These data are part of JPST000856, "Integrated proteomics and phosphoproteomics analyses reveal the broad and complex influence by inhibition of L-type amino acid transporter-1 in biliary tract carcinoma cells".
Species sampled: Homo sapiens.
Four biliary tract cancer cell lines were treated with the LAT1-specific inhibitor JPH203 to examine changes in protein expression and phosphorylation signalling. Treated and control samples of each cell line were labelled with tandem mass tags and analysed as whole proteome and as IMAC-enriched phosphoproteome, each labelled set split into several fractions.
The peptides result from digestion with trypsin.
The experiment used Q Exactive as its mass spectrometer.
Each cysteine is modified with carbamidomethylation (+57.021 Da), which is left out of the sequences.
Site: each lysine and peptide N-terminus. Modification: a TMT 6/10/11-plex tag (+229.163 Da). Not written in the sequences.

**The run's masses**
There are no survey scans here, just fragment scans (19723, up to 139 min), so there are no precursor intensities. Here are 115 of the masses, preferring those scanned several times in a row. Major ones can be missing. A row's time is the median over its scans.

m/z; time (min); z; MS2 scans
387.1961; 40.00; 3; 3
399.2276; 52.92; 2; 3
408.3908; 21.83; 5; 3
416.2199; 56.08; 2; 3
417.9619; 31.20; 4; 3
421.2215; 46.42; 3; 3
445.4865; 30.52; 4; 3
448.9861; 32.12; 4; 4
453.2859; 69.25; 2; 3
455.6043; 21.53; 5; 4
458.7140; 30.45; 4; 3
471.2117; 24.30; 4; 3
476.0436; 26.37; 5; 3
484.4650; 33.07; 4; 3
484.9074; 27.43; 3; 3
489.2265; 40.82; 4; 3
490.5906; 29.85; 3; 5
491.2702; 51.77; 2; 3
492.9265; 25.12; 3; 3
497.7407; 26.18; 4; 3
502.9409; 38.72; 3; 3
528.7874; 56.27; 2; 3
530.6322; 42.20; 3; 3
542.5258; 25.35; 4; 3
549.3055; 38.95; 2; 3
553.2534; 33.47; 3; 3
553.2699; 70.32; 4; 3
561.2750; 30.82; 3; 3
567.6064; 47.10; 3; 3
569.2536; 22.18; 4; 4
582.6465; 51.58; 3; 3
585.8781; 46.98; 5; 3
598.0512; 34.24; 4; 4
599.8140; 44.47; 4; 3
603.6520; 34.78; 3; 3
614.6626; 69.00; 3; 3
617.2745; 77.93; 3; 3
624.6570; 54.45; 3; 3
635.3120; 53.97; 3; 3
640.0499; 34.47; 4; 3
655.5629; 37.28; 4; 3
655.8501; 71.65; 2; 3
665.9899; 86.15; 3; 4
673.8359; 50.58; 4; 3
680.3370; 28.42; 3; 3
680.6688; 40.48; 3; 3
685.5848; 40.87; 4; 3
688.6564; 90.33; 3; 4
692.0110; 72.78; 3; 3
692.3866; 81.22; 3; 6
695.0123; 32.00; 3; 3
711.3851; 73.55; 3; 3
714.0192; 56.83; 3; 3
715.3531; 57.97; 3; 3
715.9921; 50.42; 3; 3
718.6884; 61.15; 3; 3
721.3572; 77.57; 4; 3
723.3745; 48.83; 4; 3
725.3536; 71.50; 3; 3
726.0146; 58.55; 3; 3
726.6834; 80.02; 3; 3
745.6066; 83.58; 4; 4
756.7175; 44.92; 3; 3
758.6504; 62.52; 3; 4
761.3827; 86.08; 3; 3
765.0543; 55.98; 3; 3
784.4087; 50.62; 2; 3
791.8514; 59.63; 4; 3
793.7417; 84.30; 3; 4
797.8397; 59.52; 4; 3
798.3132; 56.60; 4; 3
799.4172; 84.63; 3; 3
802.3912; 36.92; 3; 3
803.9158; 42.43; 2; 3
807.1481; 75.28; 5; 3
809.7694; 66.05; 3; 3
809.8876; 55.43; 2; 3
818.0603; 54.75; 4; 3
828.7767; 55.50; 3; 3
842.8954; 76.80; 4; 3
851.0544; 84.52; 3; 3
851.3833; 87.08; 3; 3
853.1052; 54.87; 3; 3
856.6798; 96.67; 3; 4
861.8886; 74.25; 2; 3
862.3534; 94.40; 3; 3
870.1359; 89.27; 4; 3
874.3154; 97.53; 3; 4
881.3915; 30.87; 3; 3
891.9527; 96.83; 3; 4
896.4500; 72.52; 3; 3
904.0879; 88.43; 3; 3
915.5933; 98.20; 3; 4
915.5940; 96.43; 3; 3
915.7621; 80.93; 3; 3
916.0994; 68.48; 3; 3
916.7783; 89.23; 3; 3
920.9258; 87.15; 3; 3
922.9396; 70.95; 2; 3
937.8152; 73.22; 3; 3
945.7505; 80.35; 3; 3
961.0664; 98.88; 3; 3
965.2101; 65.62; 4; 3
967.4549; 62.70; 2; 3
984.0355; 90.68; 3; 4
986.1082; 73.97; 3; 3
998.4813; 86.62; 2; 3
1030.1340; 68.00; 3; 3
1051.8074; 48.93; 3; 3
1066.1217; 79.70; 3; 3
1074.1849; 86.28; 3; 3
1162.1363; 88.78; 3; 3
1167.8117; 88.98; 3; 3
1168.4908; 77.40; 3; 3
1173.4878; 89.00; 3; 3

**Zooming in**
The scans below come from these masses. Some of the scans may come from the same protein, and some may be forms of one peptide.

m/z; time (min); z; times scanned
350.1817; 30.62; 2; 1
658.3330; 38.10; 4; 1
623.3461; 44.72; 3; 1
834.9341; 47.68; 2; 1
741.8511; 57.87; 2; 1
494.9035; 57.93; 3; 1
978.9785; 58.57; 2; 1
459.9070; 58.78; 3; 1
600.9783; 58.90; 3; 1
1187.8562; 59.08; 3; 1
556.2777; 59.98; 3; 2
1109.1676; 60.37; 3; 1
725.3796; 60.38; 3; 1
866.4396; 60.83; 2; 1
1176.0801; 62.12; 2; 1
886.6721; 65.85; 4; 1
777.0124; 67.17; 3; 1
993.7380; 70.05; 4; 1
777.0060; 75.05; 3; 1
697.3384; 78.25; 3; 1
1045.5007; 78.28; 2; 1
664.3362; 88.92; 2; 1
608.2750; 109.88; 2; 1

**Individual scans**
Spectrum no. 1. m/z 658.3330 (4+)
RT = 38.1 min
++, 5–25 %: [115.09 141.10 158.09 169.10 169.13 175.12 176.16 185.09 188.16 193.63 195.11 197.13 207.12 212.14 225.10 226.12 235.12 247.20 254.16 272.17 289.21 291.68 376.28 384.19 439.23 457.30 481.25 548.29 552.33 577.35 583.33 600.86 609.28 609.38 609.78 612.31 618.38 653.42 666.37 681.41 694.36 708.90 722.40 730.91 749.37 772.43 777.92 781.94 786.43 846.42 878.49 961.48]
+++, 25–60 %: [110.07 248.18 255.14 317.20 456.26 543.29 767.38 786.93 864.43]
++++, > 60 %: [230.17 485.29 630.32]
Annotated peaks:
  175.12 y1 +R
  272.17 y2 +P
  456.26 y4 +PS
  543.29 y5 +S
  630.32 y6 +S
  767.38 y7 +H
  384.19 y7++
  864.43 y8 +P
  961.48 y9 +P
  481.25 y9++
  317.20 b1 +S
  485.29 b3 +PA
  681.41 b5 +PV
  158.09 y1-NH3
  254.16 y2-H2O
  255.14 y2-NH3
  439.23 y4-NH3
  612.31 y6-H2O
  749.37 y7-H2O
  846.42 y8-H2O
  878.49 b7-H3PO4
  722.40 b12-H3PO4++
  786.43 b13-H3PO4++
  289.21 a1
  457.30 a3
  653.42 a5
  141.10 internal-PA-CO
  169.10 internal-PA
  169.13 internal-PV-CO
  185.09 internal-SP
  195.11 internal-PP
  197.13 internal-PV
  207.12 internal-PH-CO
  225.10 internal-HS
  226.12 internal-PQ
  235.12 internal-PH
  694.36 internal-PRPQSQ
  110.07 immonium H
  230.17 intact tag
  786.93 b13-H3PO4++ isotope
Best hit: SPAPVQS(ph)PRPQSQPPHSSPSPR
How sure: 80%
Other contenders: SPAPVQSPRPQS(ph)QPPHSSPSPR [20%]
The fragments leave the site open.
Protein: CREB-binding protein (CREBBP, Q92793)

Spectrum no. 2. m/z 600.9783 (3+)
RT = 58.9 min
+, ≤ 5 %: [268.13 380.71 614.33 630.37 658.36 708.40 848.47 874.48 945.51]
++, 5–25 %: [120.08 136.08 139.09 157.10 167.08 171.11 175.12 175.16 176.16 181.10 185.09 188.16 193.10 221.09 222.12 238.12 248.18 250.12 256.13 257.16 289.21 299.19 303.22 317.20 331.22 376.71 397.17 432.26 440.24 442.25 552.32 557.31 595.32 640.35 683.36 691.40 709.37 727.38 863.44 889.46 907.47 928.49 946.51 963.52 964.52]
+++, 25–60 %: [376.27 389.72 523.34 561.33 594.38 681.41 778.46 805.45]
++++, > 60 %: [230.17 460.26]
Annotated peaks:
  376.27 y1 +K
  523.34 y2 +F
  594.38 y3 +A
  681.41 y4 +S
  778.46 y5 +P
  331.22 b1 +T
  460.26 b2 +E
  557.31 b3 +P
  658.36 b4 +T
  442.25 b2-H2O
  640.35 b4-H2O
  727.38 b5-H3PO4
  303.22 a1
  432.26 a2
  630.37 a4
  157.10 internal-PS-CO
  167.08 internal-PS-H2O
  185.09 internal-PS
  238.12 internal-PSA-H2O
  256.13 internal-PSA
  120.08 immonium F
  230.17 intact tag
Best hit: TEPTS(ph)PTPSAFK
How sure: 80%
Other contenders: TEPTSPT(ph)PSAFK [10%]; TEPT(ph)SPTPSAFK [10%]
The fragments leave the site open.
Protein: Proline and serine-rich protein 1 (PROSER1, Q86XN7)

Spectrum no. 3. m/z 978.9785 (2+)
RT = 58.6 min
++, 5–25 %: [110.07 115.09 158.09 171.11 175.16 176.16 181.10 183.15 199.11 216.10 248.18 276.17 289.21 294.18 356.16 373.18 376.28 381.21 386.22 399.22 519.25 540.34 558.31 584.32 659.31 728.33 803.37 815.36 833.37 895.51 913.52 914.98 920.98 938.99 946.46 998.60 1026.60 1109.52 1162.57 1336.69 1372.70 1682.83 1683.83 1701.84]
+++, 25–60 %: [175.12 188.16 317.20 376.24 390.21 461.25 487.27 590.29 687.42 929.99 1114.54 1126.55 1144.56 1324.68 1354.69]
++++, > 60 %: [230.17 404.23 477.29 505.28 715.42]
Annotated peaks:
  175.12 y1 +R
  276.17 y2 +T
  390.21 y3 +N
  519.25 y4 +E
  590.29 y5 +A
  317.20 b1 +S
  404.23 b2 +S
  505.28 b3 +T
  715.42 b5 +PL
  913.52 b7 +PT
  1026.60 b8 +I
  158.09 y1-NH3
  373.18 y3-NH3
  659.31 y6-H3PO4
  833.37 y8-H3PO4
  946.46 y9-H3PO4
  1144.56 y11-H3PO4
  1354.69 y13-H3PO4
  386.22 b2-H2O
  487.27 b3-H2O
  584.32 b4-H2O
  895.51 b7-H2O
  289.21 a1
  376.24 a2
  477.29 a3
  687.42 a5
  998.60 a8
  929.99 precursor-H3PO4++
  171.11 internal-TP-CO
  181.10 internal-TP-H2O
  199.11 internal-TP
  216.10 internal-NT
  399.22 internal-STPL
  230.17 intact tag
Best hit: SSTPLPTISSS(ph)AENTR
How sure: 85%
Other contenders: SSTPLPTIS(ph)SSAENTR [10%]; SSTPLPTISS(ph)SAENTR [5%]
The fragments leave the site open.
Protein: Lamina-associated polypeptide 2, isoforms beta/gamma (TMPO, P42167)

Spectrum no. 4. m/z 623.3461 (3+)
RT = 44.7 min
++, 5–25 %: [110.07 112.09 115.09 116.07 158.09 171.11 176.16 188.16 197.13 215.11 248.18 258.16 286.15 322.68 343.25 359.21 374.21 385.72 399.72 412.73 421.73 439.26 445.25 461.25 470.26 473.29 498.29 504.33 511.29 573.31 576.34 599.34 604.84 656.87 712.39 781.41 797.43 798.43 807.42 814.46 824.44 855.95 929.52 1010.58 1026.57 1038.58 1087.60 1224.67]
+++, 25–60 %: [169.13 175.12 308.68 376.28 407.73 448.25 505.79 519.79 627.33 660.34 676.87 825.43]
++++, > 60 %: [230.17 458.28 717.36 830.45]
Annotated peaks:
  175.12 y1 +R
  374.21 y4 +AAG
  445.25 y5 +A
  573.31 y7 +GA
  660.34 y8 +S
  717.36 y9 +G
  830.45 y10 +L
  929.52 y11 +V
  1026.57 y12 +P
  1224.67 y14 +PT
  359.21 b1 +E
  258.16 b2++ +R
  322.68 b3++ +E
  421.73 b5++ +PT
  470.26 b6++ +P
  1038.58 b7 +V
  519.79 b7++
  576.34 b8++ +L
  604.84 b9++ +G
  676.87 b11++ +SG
  712.39 b12++ +A
  158.09 y1-NH3
  215.11 y2-NH3
  286.15 y3-NH3
  498.29 b2-NH3
  627.33 b3-NH3
  824.44 b5-H2O
  825.43 b5-NH3
  412.73 b5-H2O++
  461.25 b6-H2O++
  1010.58 a7
  169.13 internal-PV-CO
  171.11 internal-LG
  197.13 internal-PV
  511.29 internal-PVLGSG
  112.09 immonium R-NH3
  230.17 intact tag
Best hit: EREPTPVLGSGAAAAGR
How sure: 99%
Protein: Lamina-associated polypeptide 2, isoforms beta/gamma (TMPO, P42167)

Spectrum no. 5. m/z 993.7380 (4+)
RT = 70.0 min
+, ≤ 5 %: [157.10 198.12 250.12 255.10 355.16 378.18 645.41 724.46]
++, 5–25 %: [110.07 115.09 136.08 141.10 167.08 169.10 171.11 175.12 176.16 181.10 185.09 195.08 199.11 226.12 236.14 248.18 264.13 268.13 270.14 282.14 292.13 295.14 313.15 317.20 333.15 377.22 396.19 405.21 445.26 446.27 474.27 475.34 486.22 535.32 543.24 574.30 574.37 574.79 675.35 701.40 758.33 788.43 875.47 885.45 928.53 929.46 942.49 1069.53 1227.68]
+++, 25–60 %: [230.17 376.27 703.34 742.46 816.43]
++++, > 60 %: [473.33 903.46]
Annotated peaks:
  376.27 y1 +K
  473.33 y2 +P
  574.37 y3 +T
  645.41 y4 +A
  742.46 y5 +P
  928.53 y7 +GE
  1227.68 y10 +PTT
  317.20 b1 +S
  445.26 b2 +Q
  574.30 b3 +E
  703.34 b4 +E
  816.43 b5 +L
  903.46 b6 +S
  724.46 y5-H2O
  885.45 b6-H2O
  1069.53 b8-H3PO4
  675.35 a4
  788.43 a5
  875.47 a6
  141.10 internal-PA-CO
  157.10 internal-SP-CO
  167.08 internal-SP-H2O
  169.10 internal-PA
  171.11 internal-TP-CO
  181.10 internal-TP-H2O
  185.09 internal-SP
  198.12 internal-PQ-CO
  199.11 internal-TP
  226.12 internal-PQ
  270.14 internal-PAT
  295.14 internal-PQS-H2O
  313.15 internal-PQS
  355.16 internal-GEPA
  486.22 internal-PTTGE
  535.32 internal-PPLLN
  543.24 internal-PQSTE
  230.17 intact tag
Best hit: SQEELSPS(ph)PPLLNPSTPQSTESQPTTGEPATPK selected as M+1
How sure: 70%
Other contenders: SQEELSPSPPLLNPST(ph)PQSTESQPTTGEPATPK selected as M+1 [5%]; none of these [25%]
The fragments leave the site open.
Protein: MSL complex subunit 3 (MSL3, Q8N5Y2), if the peptide is right

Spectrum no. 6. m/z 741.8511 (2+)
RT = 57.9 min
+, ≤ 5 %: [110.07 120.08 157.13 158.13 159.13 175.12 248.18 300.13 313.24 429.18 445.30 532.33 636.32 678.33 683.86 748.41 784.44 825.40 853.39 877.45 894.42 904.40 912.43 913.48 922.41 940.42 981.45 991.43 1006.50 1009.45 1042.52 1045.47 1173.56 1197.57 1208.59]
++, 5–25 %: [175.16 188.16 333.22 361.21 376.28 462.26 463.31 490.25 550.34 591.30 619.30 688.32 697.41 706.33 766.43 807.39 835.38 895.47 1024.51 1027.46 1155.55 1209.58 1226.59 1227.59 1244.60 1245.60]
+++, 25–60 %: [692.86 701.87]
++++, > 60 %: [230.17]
Annotated peaks:
  376.28 y1 +K
  463.31 y2 +S
  550.34 y3 +S
  697.41 y4 +F
  361.21 b1 +M
  490.25 b2 +E
  619.30 b3 +E
  445.30 y2-H2O
  532.33 y3-H2O
  766.43 y5-H3PO4
  895.47 y6-H3PO4
  1024.51 y7-H3PO4
  688.32 b4-H3PO4
  835.38 b5-H3PO4
  922.41 b6-H3PO4
  1009.45 b7-H3PO4
  333.22 a1
  462.26 a2
  591.30 a3
  692.86 precursor-H3PO4++
  120.08 immonium F
  230.17 intact tag
Best hit: MEES(ph)FSSK
How sure: 80%
Other contenders: MEESFS(ph)SK [15%]
The fragments leave the site open.
Protein: Lamina-associated polypeptide 2, isoforms beta/gamma (TMPO, P42167)

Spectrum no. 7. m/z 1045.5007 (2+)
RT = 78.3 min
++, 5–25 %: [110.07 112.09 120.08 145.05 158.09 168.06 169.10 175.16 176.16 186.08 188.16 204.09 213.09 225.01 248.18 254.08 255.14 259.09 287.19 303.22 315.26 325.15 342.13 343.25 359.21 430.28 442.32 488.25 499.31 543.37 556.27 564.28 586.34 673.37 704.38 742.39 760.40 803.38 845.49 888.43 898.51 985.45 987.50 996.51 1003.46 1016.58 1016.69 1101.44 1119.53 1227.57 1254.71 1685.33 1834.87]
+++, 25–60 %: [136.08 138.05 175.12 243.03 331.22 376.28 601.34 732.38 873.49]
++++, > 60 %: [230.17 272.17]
Annotated peaks:
  175.12 y1 +R
  272.17 y2 +P
  564.28 y4 +YE
  1119.53 y9
  331.22 b1 +T
  430.28 b2 +V
  158.09 y1-NH3
  255.14 y2-NH3
  499.31 b3-H3PO4
  586.34 b4-H3PO4
  673.37 b5-H3PO4
  760.40 b6-H3PO4
  873.49 b7-H3PO4
  303.22 a1
  996.51 precursor-H3PO4++
  112.09 immonium R-NH3
  136.08 immonium Y
  230.17 intact tag
Best hit: TVS(ph)SSSLPSLEEYEPR
How sure: 65%
Other contenders: TVSS(ph)SSLPSLEEYEPR [15%]; TVSSS(ph)SLPSLEEYEPR [10%]; TVSSSS(ph)LPSLEEYEPR [10%]
The fragments leave the site open.
Protein: Probable helicase with zinc finger domain (HELZ, P42694)

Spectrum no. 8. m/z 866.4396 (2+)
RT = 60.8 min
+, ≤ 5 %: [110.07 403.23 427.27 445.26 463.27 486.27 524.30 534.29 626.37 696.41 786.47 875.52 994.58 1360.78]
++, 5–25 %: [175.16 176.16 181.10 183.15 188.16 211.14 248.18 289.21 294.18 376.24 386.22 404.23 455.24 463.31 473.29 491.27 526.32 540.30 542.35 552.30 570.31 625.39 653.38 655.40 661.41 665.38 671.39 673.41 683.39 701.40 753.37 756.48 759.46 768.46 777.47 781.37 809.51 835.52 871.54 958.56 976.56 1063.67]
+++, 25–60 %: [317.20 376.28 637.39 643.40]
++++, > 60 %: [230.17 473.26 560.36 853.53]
Annotated peaks:
  376.28 y1 +K
  463.31 y2 +S
  560.36 y3 +P
  317.20 b1 +S
  404.23 b2 +S
  781.37 b5 +S(ph)PI
  542.35 y3-H2O
  643.40 y4-H3PO4
  756.48 y5-H3PO4
  853.53 y6-H3PO4
  427.27 y6-H3PO4++
  1063.67 y8-H3PO4
  386.22 b2-H2O
  473.26 b3-H3PO4
  570.31 b4-H3PO4
  683.39 b5-H3PO4
  289.21 a1
  376.24 a2
  753.37 a5
  183.15 internal-PI-CO
  211.14 internal-PI
  230.17 intact tag
Best hit: SSS(ph)PIPLT(ph)PSK
How sure: 98%
Protein: MSL complex subunit 3 (MSL3, Q8N5Y2)

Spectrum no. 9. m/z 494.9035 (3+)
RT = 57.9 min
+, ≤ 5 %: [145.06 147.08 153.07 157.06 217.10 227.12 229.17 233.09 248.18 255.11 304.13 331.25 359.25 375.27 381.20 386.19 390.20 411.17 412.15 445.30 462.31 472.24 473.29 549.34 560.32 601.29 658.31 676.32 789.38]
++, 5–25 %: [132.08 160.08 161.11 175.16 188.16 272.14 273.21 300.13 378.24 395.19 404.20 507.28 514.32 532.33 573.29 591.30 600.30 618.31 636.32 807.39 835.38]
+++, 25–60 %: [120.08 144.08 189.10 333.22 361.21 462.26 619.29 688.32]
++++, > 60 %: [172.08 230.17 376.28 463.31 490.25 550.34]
Annotated peaks:
  376.28 y1 +K
  463.31 y2 +S
  550.34 y3 +S
  361.21 b1 +M
  490.25 b2 +E
  619.29 b3 +E
  359.25 y1-NH3
  445.30 y2-H2O
  532.33 y3-H2O
  472.24 b2-H2O
  601.29 b3-H2O
  688.32 b4-H3PO4
  835.38 b5-H3PO4
  333.22 a1
  462.26 a2
  591.30 a3
  120.08 immonium F
  230.17 intact tag
Best hit: MEES(ph)FSSK
How sure: 99%
Protein: Lamina-associated polypeptide 2, isoforms beta/gamma (TMPO, P42167)

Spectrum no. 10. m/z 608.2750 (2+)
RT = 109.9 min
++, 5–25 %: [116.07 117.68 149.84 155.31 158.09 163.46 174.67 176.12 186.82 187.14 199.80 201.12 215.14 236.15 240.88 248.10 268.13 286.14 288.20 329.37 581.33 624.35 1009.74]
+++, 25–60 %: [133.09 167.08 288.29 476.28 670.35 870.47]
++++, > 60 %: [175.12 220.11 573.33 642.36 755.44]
Annotated peaks:
  175.12 y1 +R
  476.28 b2 +VM(ox)
  573.33 b3 +P
  158.09 y1-NH3
  670.35 b4-H2O
Best hit: VM(ox)PDS(ph)WR
How sure: 95%
Protein: Phosphatidylserine lipase ABHD16A (ABHD16A, O95870)

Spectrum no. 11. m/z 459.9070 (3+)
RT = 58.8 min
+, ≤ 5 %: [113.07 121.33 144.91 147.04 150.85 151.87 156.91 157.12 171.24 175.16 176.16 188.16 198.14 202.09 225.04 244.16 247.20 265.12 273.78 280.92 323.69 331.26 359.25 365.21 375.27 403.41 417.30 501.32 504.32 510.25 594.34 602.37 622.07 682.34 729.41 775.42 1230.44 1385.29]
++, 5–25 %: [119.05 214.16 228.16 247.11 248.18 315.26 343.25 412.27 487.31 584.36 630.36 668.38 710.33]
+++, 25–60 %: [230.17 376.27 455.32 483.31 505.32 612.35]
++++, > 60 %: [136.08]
Annotated peaks:
  376.27 y1 +K
  505.32 y2 +E
  668.38 y3 +Y
  343.25 b1 +L
  510.25 b2 +S(ph)
  710.33 b4 +AE
  359.25 y1-NH3
  487.31 y2-H2O
  244.16 y2-H2O++
  412.27 b2-H3PO4
  483.31 b3-H3PO4
  612.35 b4-H3PO4
  775.42 b5-H3PO4
  315.26 a1
  682.34 a4
  136.08 immonium Y
  230.17 intact tag
Best hit: LS(ph)AEYEK
How sure: 99%
Protein: A-kinase anchor protein 12 (AKAP12, Q02952)

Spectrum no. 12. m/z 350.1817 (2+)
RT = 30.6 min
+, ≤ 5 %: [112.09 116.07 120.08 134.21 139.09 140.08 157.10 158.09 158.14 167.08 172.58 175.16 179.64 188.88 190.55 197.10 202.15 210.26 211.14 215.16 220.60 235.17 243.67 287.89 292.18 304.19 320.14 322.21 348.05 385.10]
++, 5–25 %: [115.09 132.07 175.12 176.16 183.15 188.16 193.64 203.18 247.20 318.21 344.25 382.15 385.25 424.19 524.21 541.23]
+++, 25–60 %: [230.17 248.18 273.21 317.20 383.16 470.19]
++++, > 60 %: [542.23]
Annotated peaks: no ion series assigned
Best hit: none found

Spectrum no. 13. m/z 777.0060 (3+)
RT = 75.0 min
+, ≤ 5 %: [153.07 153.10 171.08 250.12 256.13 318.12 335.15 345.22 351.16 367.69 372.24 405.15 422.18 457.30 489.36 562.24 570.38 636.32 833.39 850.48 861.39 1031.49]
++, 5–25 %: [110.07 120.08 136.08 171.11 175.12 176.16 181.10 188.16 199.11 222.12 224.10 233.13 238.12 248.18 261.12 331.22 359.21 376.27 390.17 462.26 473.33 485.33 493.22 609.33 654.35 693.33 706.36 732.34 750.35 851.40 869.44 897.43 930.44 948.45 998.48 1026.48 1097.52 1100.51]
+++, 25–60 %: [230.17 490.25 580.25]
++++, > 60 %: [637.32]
Annotated peaks:
  175.12 y1 +R
  335.15 y2 +C
  422.18 y3 +S
  493.22 y4 +A
  580.25 y5 +S
  693.33 y6 +I
  851.40 y8 +TG
  948.45 y9 +P
  359.21 b1 +E
  318.12 y2-NH3
  405.15 y3-NH3
  562.24 y5-H2O
  732.34 y7-H2O
  833.39 y8-H2O
  930.44 y9-H2O
  1031.49 y10-H3PO4
  331.22 a1
  238.12 internal-PTG-H2O
  256.13 internal-PTG
  390.17 internal-PYE
  120.08 immonium F
  136.08 immonium Y
  230.17 intact tag
Best hit: EM(ox)FPYEAST(ph)PTGISASCR
How sure: 75%
Other contenders: EMFP(ox)Y(ph)EASTPTGISASCR [10%]; EM(ox)FPYEAS(ph)TPTGISASCR [5%]; EM(ox)FPY(ph)EASTPTGISASCR [5%]
The fragments leave the site open.
Protein: Lamina-associated polypeptide 2, isoforms beta/gamma (TMPO, P42167)

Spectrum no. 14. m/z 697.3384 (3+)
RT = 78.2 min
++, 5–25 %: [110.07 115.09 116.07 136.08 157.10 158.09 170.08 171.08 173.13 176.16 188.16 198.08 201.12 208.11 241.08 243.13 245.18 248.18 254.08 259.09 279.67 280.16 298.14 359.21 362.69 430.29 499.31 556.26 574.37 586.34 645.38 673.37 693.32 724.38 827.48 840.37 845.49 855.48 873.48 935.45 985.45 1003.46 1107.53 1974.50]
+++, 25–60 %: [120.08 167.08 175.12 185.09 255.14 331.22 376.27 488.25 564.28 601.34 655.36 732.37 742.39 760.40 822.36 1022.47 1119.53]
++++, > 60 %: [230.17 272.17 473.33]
Annotated peaks:
  175.12 y1 +R
  272.17 y2 +P
  564.28 y4 +YE
  693.32 y5 +E
  822.36 y6 +E
  935.45 y7 +L
  1022.47 y8 +S
  1119.53 y9 +P
  331.22 b1 +T
  430.29 b2 +V
  158.09 y1-NH3
  255.14 y2-NH3
  499.31 b3-H3PO4
  586.34 b4-H3PO4
  673.37 b5-H3PO4
  760.40 b6-H3PO4
  840.37 b6-H2O
  873.48 b7-H3PO4
  157.10 internal-PS-CO
  167.08 internal-PS-H2O
  173.13 internal-SL-CO
  185.09 internal-PS
  201.12 internal-SL
  241.08 internal-EE-H2O
  243.13 internal-LE
  259.09 internal-EE
  556.26 internal-PSLEE
  136.08 immonium Y
  230.17 intact tag
Best hit: TVS(ph)SSSLPSLEEYEPR
How sure: 60%
Other contenders: TVSS(ph)SSLPSLEEYEPR [15%]; TVSSS(ph)SLPSLEEYEPR [5%]; none of these [20%]
The fragments leave the site open.
Protein: Probable helicase with zinc finger domain (HELZ, P42694)

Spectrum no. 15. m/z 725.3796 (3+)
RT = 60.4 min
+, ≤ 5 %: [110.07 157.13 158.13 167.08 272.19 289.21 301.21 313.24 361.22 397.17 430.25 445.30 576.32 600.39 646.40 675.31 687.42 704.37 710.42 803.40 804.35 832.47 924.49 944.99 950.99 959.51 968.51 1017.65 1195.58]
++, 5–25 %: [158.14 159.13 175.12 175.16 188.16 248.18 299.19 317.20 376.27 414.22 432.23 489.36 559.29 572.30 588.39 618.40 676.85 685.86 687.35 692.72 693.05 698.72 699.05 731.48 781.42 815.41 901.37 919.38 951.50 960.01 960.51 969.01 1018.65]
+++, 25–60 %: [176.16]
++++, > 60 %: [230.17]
Annotated peaks:
  376.27 y1 +K
  489.36 y2 +L
  618.40 y3 +E
  731.48 y4 +I
  317.20 b1 +S
  432.23 b2 +D
  675.31 b4 +NE
  804.35 b5 +E
  919.38 b6 +D
  600.39 y3-H2O
  414.22 b2-H2O
  901.37 b6-H2O
  289.21 a1
  692.72 precursor-H3PO4+++
  230.17 intact tag
  693.05 precursor-H3PO4+++ isotope
Best hit: SDNEEDS(ph)KIELK
How sure: 99%
Protein: Lamina-associated polypeptide 2, isoforms beta/gamma (TMPO, P42167)

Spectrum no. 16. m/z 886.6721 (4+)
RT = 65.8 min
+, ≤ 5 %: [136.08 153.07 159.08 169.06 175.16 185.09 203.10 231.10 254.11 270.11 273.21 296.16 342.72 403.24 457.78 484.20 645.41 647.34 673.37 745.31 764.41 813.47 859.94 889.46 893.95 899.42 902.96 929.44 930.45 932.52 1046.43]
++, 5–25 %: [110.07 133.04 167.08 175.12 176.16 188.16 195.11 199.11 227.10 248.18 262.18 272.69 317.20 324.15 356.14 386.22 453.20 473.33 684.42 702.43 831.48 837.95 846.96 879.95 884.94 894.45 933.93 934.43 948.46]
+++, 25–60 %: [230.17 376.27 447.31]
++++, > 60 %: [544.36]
Annotated peaks:
  376.27 y1 +K
  447.31 y2 +A
  544.36 y3 +P
  272.69 y3++
  645.41 y4 +T
  702.43 y5 +G
  831.48 y6 +E
  932.52 y7 +T
  317.20 b1 +S
  484.20 b2 +S(ph)
  745.31 b4 +FN
  1046.43 b7 +VSD
  899.42 b15++
  684.42 y5-H2O
  342.72 y5-H2O++
  813.47 y6-H2O
  386.22 b2-H3PO4
  647.34 b4-H3PO4
  948.46 b7-H3PO4
  893.95 b16-H3PO4++
  933.93 b16-H2O++
  934.43 b16-NH3++
  159.08 internal-GT
  167.08 internal-SP-H2O
  185.09 internal-SP
  195.11 internal-PP
  199.11 internal-TP
  203.10 internal-TE-CO
  227.10 internal-PE
  231.10 internal-TE
  324.15 internal-PPE
  356.14 internal-PEE
  453.20 internal-PPEE
  133.04 immonium C(cam)
  230.17 intact tag
  894.45 b16-H3PO4++ isotope
Best hit: SS(ph)FNVSDVARPEAAGSPPEEGGCTEGTPAK selected as M+1
How sure: 80%
Other contenders: S(ph)SFNVSDVARPEAAGSPPEEGGCTEGTPAK selected as M+1 [5%]; none of these [15%]
The fragments leave the site open.
Protein: Rho GTPase-activating protein 45 (ARHGAP45, Q92619)

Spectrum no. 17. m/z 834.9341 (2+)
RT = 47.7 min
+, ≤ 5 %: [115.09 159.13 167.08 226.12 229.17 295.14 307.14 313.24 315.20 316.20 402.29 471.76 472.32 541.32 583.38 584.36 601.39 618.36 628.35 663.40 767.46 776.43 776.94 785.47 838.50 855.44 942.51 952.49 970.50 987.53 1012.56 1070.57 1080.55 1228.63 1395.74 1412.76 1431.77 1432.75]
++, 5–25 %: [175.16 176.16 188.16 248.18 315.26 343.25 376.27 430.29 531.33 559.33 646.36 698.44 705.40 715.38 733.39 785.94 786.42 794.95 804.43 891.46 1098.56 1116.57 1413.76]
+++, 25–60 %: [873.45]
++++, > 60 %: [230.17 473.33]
Annotated peaks:
  376.27 y1 +K
  473.33 y2 +P
  601.39 y3 +Q
  698.44 y4 +P
  343.25 b1 +L
  430.29 b2 +S
  559.33 b3 +E
  646.36 b4 +S
  733.39 b5 +S
  804.43 b6 +A
  583.38 y3-H2O
  584.36 y3-NH3
  767.46 y5-H3PO4
  838.50 y6-H3PO4
  1012.56 y8-H3PO4
  1228.63 y10-H3PO4
  541.32 b3-H2O
  628.35 b4-H2O
  715.38 b5-H2O
  786.42 b6-H2O
  873.45 b7-H3PO4
  970.50 b8-H3PO4
  1098.56 b9-H3PO4
  315.26 a1
  402.29 a2
  531.33 a3
  618.36 a4
  705.40 a5
  776.43 a6
  785.94 precursor-H3PO4++
  226.12 internal-PQ
  230.17 intact tag
Best hit: LSESSAS(ph)PQPK
How sure: 99%
Protein: MSL complex subunit 3 (MSL3, Q8N5Y2)

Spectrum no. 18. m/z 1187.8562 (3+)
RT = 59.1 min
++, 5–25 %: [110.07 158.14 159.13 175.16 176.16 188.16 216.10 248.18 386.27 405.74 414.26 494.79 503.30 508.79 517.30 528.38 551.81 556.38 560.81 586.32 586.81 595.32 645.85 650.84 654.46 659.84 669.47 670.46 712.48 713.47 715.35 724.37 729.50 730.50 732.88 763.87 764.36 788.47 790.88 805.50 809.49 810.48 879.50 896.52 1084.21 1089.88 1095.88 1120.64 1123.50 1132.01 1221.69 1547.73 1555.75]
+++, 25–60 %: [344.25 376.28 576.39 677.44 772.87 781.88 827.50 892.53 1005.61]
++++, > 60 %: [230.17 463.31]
Annotated peaks:
  376.28 y1 +K
  463.31 y2 +S
  576.39 y3 +I
  677.44 y4 +T
  805.50 y5 +Q
  892.53 y6 +S
  1005.61 y7 +L
  1120.64 y8 +D
  1221.69 y9 +T
  386.27 b1 +R
  556.38 b3 +GL
  712.48 b4 +R
  827.50 b5 +D
  414.26 b5++
  788.47 y5-NH3
  1123.50 y18-H3PO4++
  809.49 b5-H2O
  810.48 b5-NH3
  405.74 b5-NH3++
  896.52 b6-H3PO4
  517.30 b7-H3PO4++
  560.81 b8-H3PO4++
  790.88 b12-H3PO4++
  528.38 a3
  216.10 internal-SQ
  110.07 immonium H
  230.17 intact tag
Best hit: RGLRDS(ph)HSSEEDEAS(ph)S(ph)QTDLSQTISK
How sure: 85%
Other contenders: none of these [15%]
Protein: Torsin-1A-interacting protein 1 (TOR1AIP1, Q5JTV8)

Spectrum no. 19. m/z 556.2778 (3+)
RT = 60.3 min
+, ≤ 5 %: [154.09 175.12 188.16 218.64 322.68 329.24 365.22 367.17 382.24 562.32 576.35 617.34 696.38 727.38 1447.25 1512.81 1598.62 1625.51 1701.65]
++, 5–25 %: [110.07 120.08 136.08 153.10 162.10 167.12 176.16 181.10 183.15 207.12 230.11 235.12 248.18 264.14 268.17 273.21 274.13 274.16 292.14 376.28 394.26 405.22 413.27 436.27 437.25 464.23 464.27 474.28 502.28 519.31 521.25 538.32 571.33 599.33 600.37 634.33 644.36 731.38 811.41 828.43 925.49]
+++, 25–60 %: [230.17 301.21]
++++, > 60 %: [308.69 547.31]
Annotated peaks:
  230.11 y2 +PN
  367.17 y3 +H
  464.23 y4 +P
  521.25 y5 +G
  634.33 y6 +L
  731.38 y7 +P
  828.43 y8 +P
  925.49 y9 +P
  301.21 b1 +A
  464.27 b2 +Y
  811.41 y8-NH3
  547.31 b3-H3PO4
  644.36 b4-H3PO4
  273.21 a1
  436.27 a2
  207.12 internal-PH-CO
  235.12 internal-PH
  268.17 internal-PLG
  292.14 internal-GPH
  365.22 internal-PPLG
  405.22 internal-LGPH
  502.28 internal-PLGPH
  599.33 internal-PPLGPH
  110.07 immonium H
  136.08 immonium Y
  230.17 intact tag
Best hit: AYT(ph)PPPPLGPHPN
How sure: 99%
Protein: Probable helicase with zinc finger domain (HELZ, P42694)

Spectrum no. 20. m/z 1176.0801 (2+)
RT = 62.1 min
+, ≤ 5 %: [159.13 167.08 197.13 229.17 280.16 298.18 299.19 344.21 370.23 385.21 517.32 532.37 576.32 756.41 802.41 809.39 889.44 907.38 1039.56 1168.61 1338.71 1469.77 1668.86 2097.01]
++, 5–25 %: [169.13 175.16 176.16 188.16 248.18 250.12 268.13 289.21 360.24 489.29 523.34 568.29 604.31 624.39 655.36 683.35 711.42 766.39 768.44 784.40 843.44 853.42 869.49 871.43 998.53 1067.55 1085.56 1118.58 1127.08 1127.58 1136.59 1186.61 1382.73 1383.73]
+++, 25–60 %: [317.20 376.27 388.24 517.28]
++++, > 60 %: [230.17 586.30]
Annotated peaks:
  376.27 y1 +K
  523.34 y2 +F
  624.39 y3 +T
  711.42 y4 +S
  768.44 y5 +G
  869.49 y6 +T
  998.53 y7 +E
  1085.56 y8 +S
  1186.61 y9 +T
  1382.73 y11 +PV
  317.20 b1 +S
  388.24 b2 +A
  517.28 b3 +E
  604.31 b4 +S
  802.41 b6 +PT
  370.23 b2-H2O
  586.30 b4-H2O
  683.35 b5-H2O
  784.40 b6-H2O
  871.43 b7-H3PO4
  1067.55 b9-H3PO4
  1168.61 b10-H3PO4
  289.21 a1
  360.24 a2
  489.29 a3
  576.32 a4
  1127.08 precursor-H3PO4++
  169.13 internal-PV-CO
  197.13 internal-PV
  280.16 internal-PVT-H2O
  298.18 internal-PVT
  385.21 internal-PVTS
  230.17 intact tag
  1383.73 y11 isotope
Best hit: SAESPTS(ph)PVTSETGSTFK
How sure: 85%
Other contenders: SAESPT(ph)SPVTSETGSTFK [10%]
The fragments leave the site open.
Protein: A-kinase anchor protein 12 (AKAP12, Q02952)

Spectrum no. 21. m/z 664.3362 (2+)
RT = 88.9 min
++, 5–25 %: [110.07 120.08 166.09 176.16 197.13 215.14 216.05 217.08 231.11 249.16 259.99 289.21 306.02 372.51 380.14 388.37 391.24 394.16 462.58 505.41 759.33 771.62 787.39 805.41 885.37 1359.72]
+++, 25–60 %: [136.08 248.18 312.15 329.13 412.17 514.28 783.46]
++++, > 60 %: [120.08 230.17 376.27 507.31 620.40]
Annotated peaks: no ion series assigned
Best hit: no confident match

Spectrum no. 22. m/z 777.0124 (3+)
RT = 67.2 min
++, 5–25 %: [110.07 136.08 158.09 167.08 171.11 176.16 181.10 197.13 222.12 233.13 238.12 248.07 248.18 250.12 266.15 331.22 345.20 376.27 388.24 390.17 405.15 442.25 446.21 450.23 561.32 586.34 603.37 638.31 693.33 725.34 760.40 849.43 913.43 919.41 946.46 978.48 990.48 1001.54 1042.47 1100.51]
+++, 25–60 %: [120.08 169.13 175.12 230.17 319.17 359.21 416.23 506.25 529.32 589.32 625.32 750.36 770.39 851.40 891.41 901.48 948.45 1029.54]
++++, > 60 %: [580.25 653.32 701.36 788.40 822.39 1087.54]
Annotated peaks:
  175.12 y1 +R
  580.25 y5
  693.33 y6 +I
  851.40 y8 +TG
  948.45 y9 +P
  359.21 b1 +E
  506.25 b2 +M(ox)
  653.32 b3 +F
  913.43 b5 +PY
  1042.47 b6 +E
  158.09 y1-NH3
  405.15 y3-NH3
  442.25 b2-CH4SO
  589.32 b3-CH4SO
  849.43 b5-CH4SO
  978.48 b6-CH4SO
  331.22 a1
  625.32 a3
  390.17 internal-PYE
  120.08 immonium F
  136.08 immonium Y
  230.17 intact tag
Best hit: EM(ox)FPYEAST(ph)PTGISASCR
How sure: 55%
Other contenders: EM(ox)FPYEAS(ph)TPTGISASCR [35%]
The fragments leave the site open.
Protein: Lamina-associated polypeptide 2, isoforms beta/gamma (TMPO, P42167)

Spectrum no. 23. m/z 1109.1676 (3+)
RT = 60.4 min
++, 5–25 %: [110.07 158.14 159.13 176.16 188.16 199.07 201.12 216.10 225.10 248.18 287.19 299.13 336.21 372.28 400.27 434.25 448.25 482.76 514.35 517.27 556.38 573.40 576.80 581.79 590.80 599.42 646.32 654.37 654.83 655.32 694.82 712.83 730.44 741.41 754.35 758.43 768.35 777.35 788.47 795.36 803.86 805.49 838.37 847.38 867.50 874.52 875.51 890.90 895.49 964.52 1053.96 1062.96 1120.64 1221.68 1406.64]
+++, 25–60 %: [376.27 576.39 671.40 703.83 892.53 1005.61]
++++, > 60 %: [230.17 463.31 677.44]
Annotated peaks:
  376.27 y1 +K
  463.31 y2 +S
  576.39 y3 +I
  677.44 y4 +T
  805.49 y5 +Q
  892.53 y6 +S
  1005.61 y7 +L
  1120.64 y8 +D
  1221.68 y9 +T
  287.19 b1 +G
  400.27 b2 +L
  556.38 b3 +R
  671.40 b4 +D
  336.21 b4++
  758.43 b5 +S
  895.49 b6 +H
  448.25 b6++
  788.47 y5-NH3
  874.52 y6-H2O
  654.37 b4-NH3
  741.41 b5-NH3
  964.52 b7-H3PO4
  482.76 b7-H3PO4++
  590.80 b9-H3PO4++
  655.32 b10-H3PO4++
  712.83 b11-H3PO4++
  777.35 b12-H3PO4++
  372.28 a2
  730.44 a5
  867.50 a6
  201.12 internal-LS
  216.10 internal-SQ
  225.10 internal-SH
  110.07 immonium H
  230.17 intact tag
Best hit: GLRDSHS(ph)SEEDEAS(ph)SQTDLSQTISK
How sure: 50%
Other contenders: GLRDSHS(ph)SEEDEASS(ph)QTDLSQTISK [45%]
The fragments leave the site open.
Protein: Torsin-1A-interacting protein 1 (TOR1AIP1, Q5JTV8)

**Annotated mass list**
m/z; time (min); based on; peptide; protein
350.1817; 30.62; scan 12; unknown; -
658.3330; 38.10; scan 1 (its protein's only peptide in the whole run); SPAPVQS(ph)PRPQSQPPHSSPSPR (site uncertain); CREBBP (rests on one peptide)
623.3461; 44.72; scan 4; EREPTPVLGSGAAAAGR; TMPO
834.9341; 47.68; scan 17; LSESSAS(ph)PQPK; MSL3
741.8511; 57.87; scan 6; MEES(ph)FSSK (site uncertain); TMPO
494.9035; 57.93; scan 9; MEES(ph)FSSK; TMPO
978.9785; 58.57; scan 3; SSTPLPTISSS(ph)AENTR (site uncertain); TMPO
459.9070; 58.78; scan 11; LS(ph)AEYEK; AKAP12
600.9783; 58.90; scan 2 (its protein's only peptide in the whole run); TEPTS(ph)PTPSAFK (site uncertain); PROSER1 (rests on one peptide)
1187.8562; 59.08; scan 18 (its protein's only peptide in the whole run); RGLRDS(ph)HSSEEDEAS(ph)S(ph)QTDLSQTISK; TOR1AIP1 (rests on one peptide)
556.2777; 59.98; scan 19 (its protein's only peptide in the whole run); AYT(ph)PPPPLGPHPN; HELZ (rests on one peptide)
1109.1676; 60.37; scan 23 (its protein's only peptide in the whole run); GLRDSHS(ph)SEEDEAS(ph)SQTDLSQTISK (site uncertain); TOR1AIP1 (rests on one peptide)
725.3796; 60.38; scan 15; SDNEEDS(ph)KIELK; TMPO
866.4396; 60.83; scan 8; SSS(ph)PIPLT(ph)PSK; MSL3
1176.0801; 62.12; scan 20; SAESPTS(ph)PVTSETGSTFK (site uncertain); AKAP12
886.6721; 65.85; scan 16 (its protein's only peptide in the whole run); SS(ph)FNVSDVARPEAAGSPPEEGGCTEGTPAK selected as M+1 (site uncertain); ARHGAP45 (rests on one peptide)
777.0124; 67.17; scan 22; EM(ox)FPYEAST(ph)PTGISASCR (site uncertain); TMPO
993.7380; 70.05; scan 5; SQEELSPS(ph)PPLLNPSTPQSTESQPTTGEPATPK selected as M+1 (uncertain); MSL3, if the peptide is right
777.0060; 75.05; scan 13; EM(ox)FPYEAST(ph)PTGISASCR (site uncertain); TMPO
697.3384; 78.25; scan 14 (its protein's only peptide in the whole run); TVS(ph)SSSLPSLEEYEPR (site uncertain); HELZ (rests on one peptide)
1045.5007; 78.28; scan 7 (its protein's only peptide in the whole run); TVS(ph)SSSLPSLEEYEPR (site uncertain); HELZ (rests on one peptide)
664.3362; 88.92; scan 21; unknown; -
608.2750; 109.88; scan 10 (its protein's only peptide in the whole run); VM(ox)PDS(ph)WR; ABHD16A (rests on one peptide)

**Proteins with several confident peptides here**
- Scans 3, 4, 6, 9, 13, 15 and 22: 5 peptides of Lamina-associated polypeptide 2, isoforms beta/gamma (TMPO, P42167). These scans cover residues 70-86, 158-173, 184-195, 347-364 and 382-389 of its 454 residues.
- Scans 7, 14 and 19: 2 peptides of Probable helicase with zinc finger domain (HELZ, P42694). These scans cover residues 1161-1173 and 1736-1751 of its 1942 residues.
- Scans 8 and 17: 2 peptides of MSL complex subunit 3 (MSL3, Q8N5Y2). These scans cover residues 361-371 and 398-408 of its 521 residues. Scan 5 may belong here too.
- Scans 11 and 20: 2 peptides of A-kinase anchor protein 12 (AKAP12, Q02952). These scans cover residues 280-297 and 370-376 of its 1782 residues.
- Scans 18 and 23: 2 peptides of Torsin-1A-interacting protein 1 (TOR1AIP1, Q5JTV8). These scans cover residues 149-174 of its 583 residues.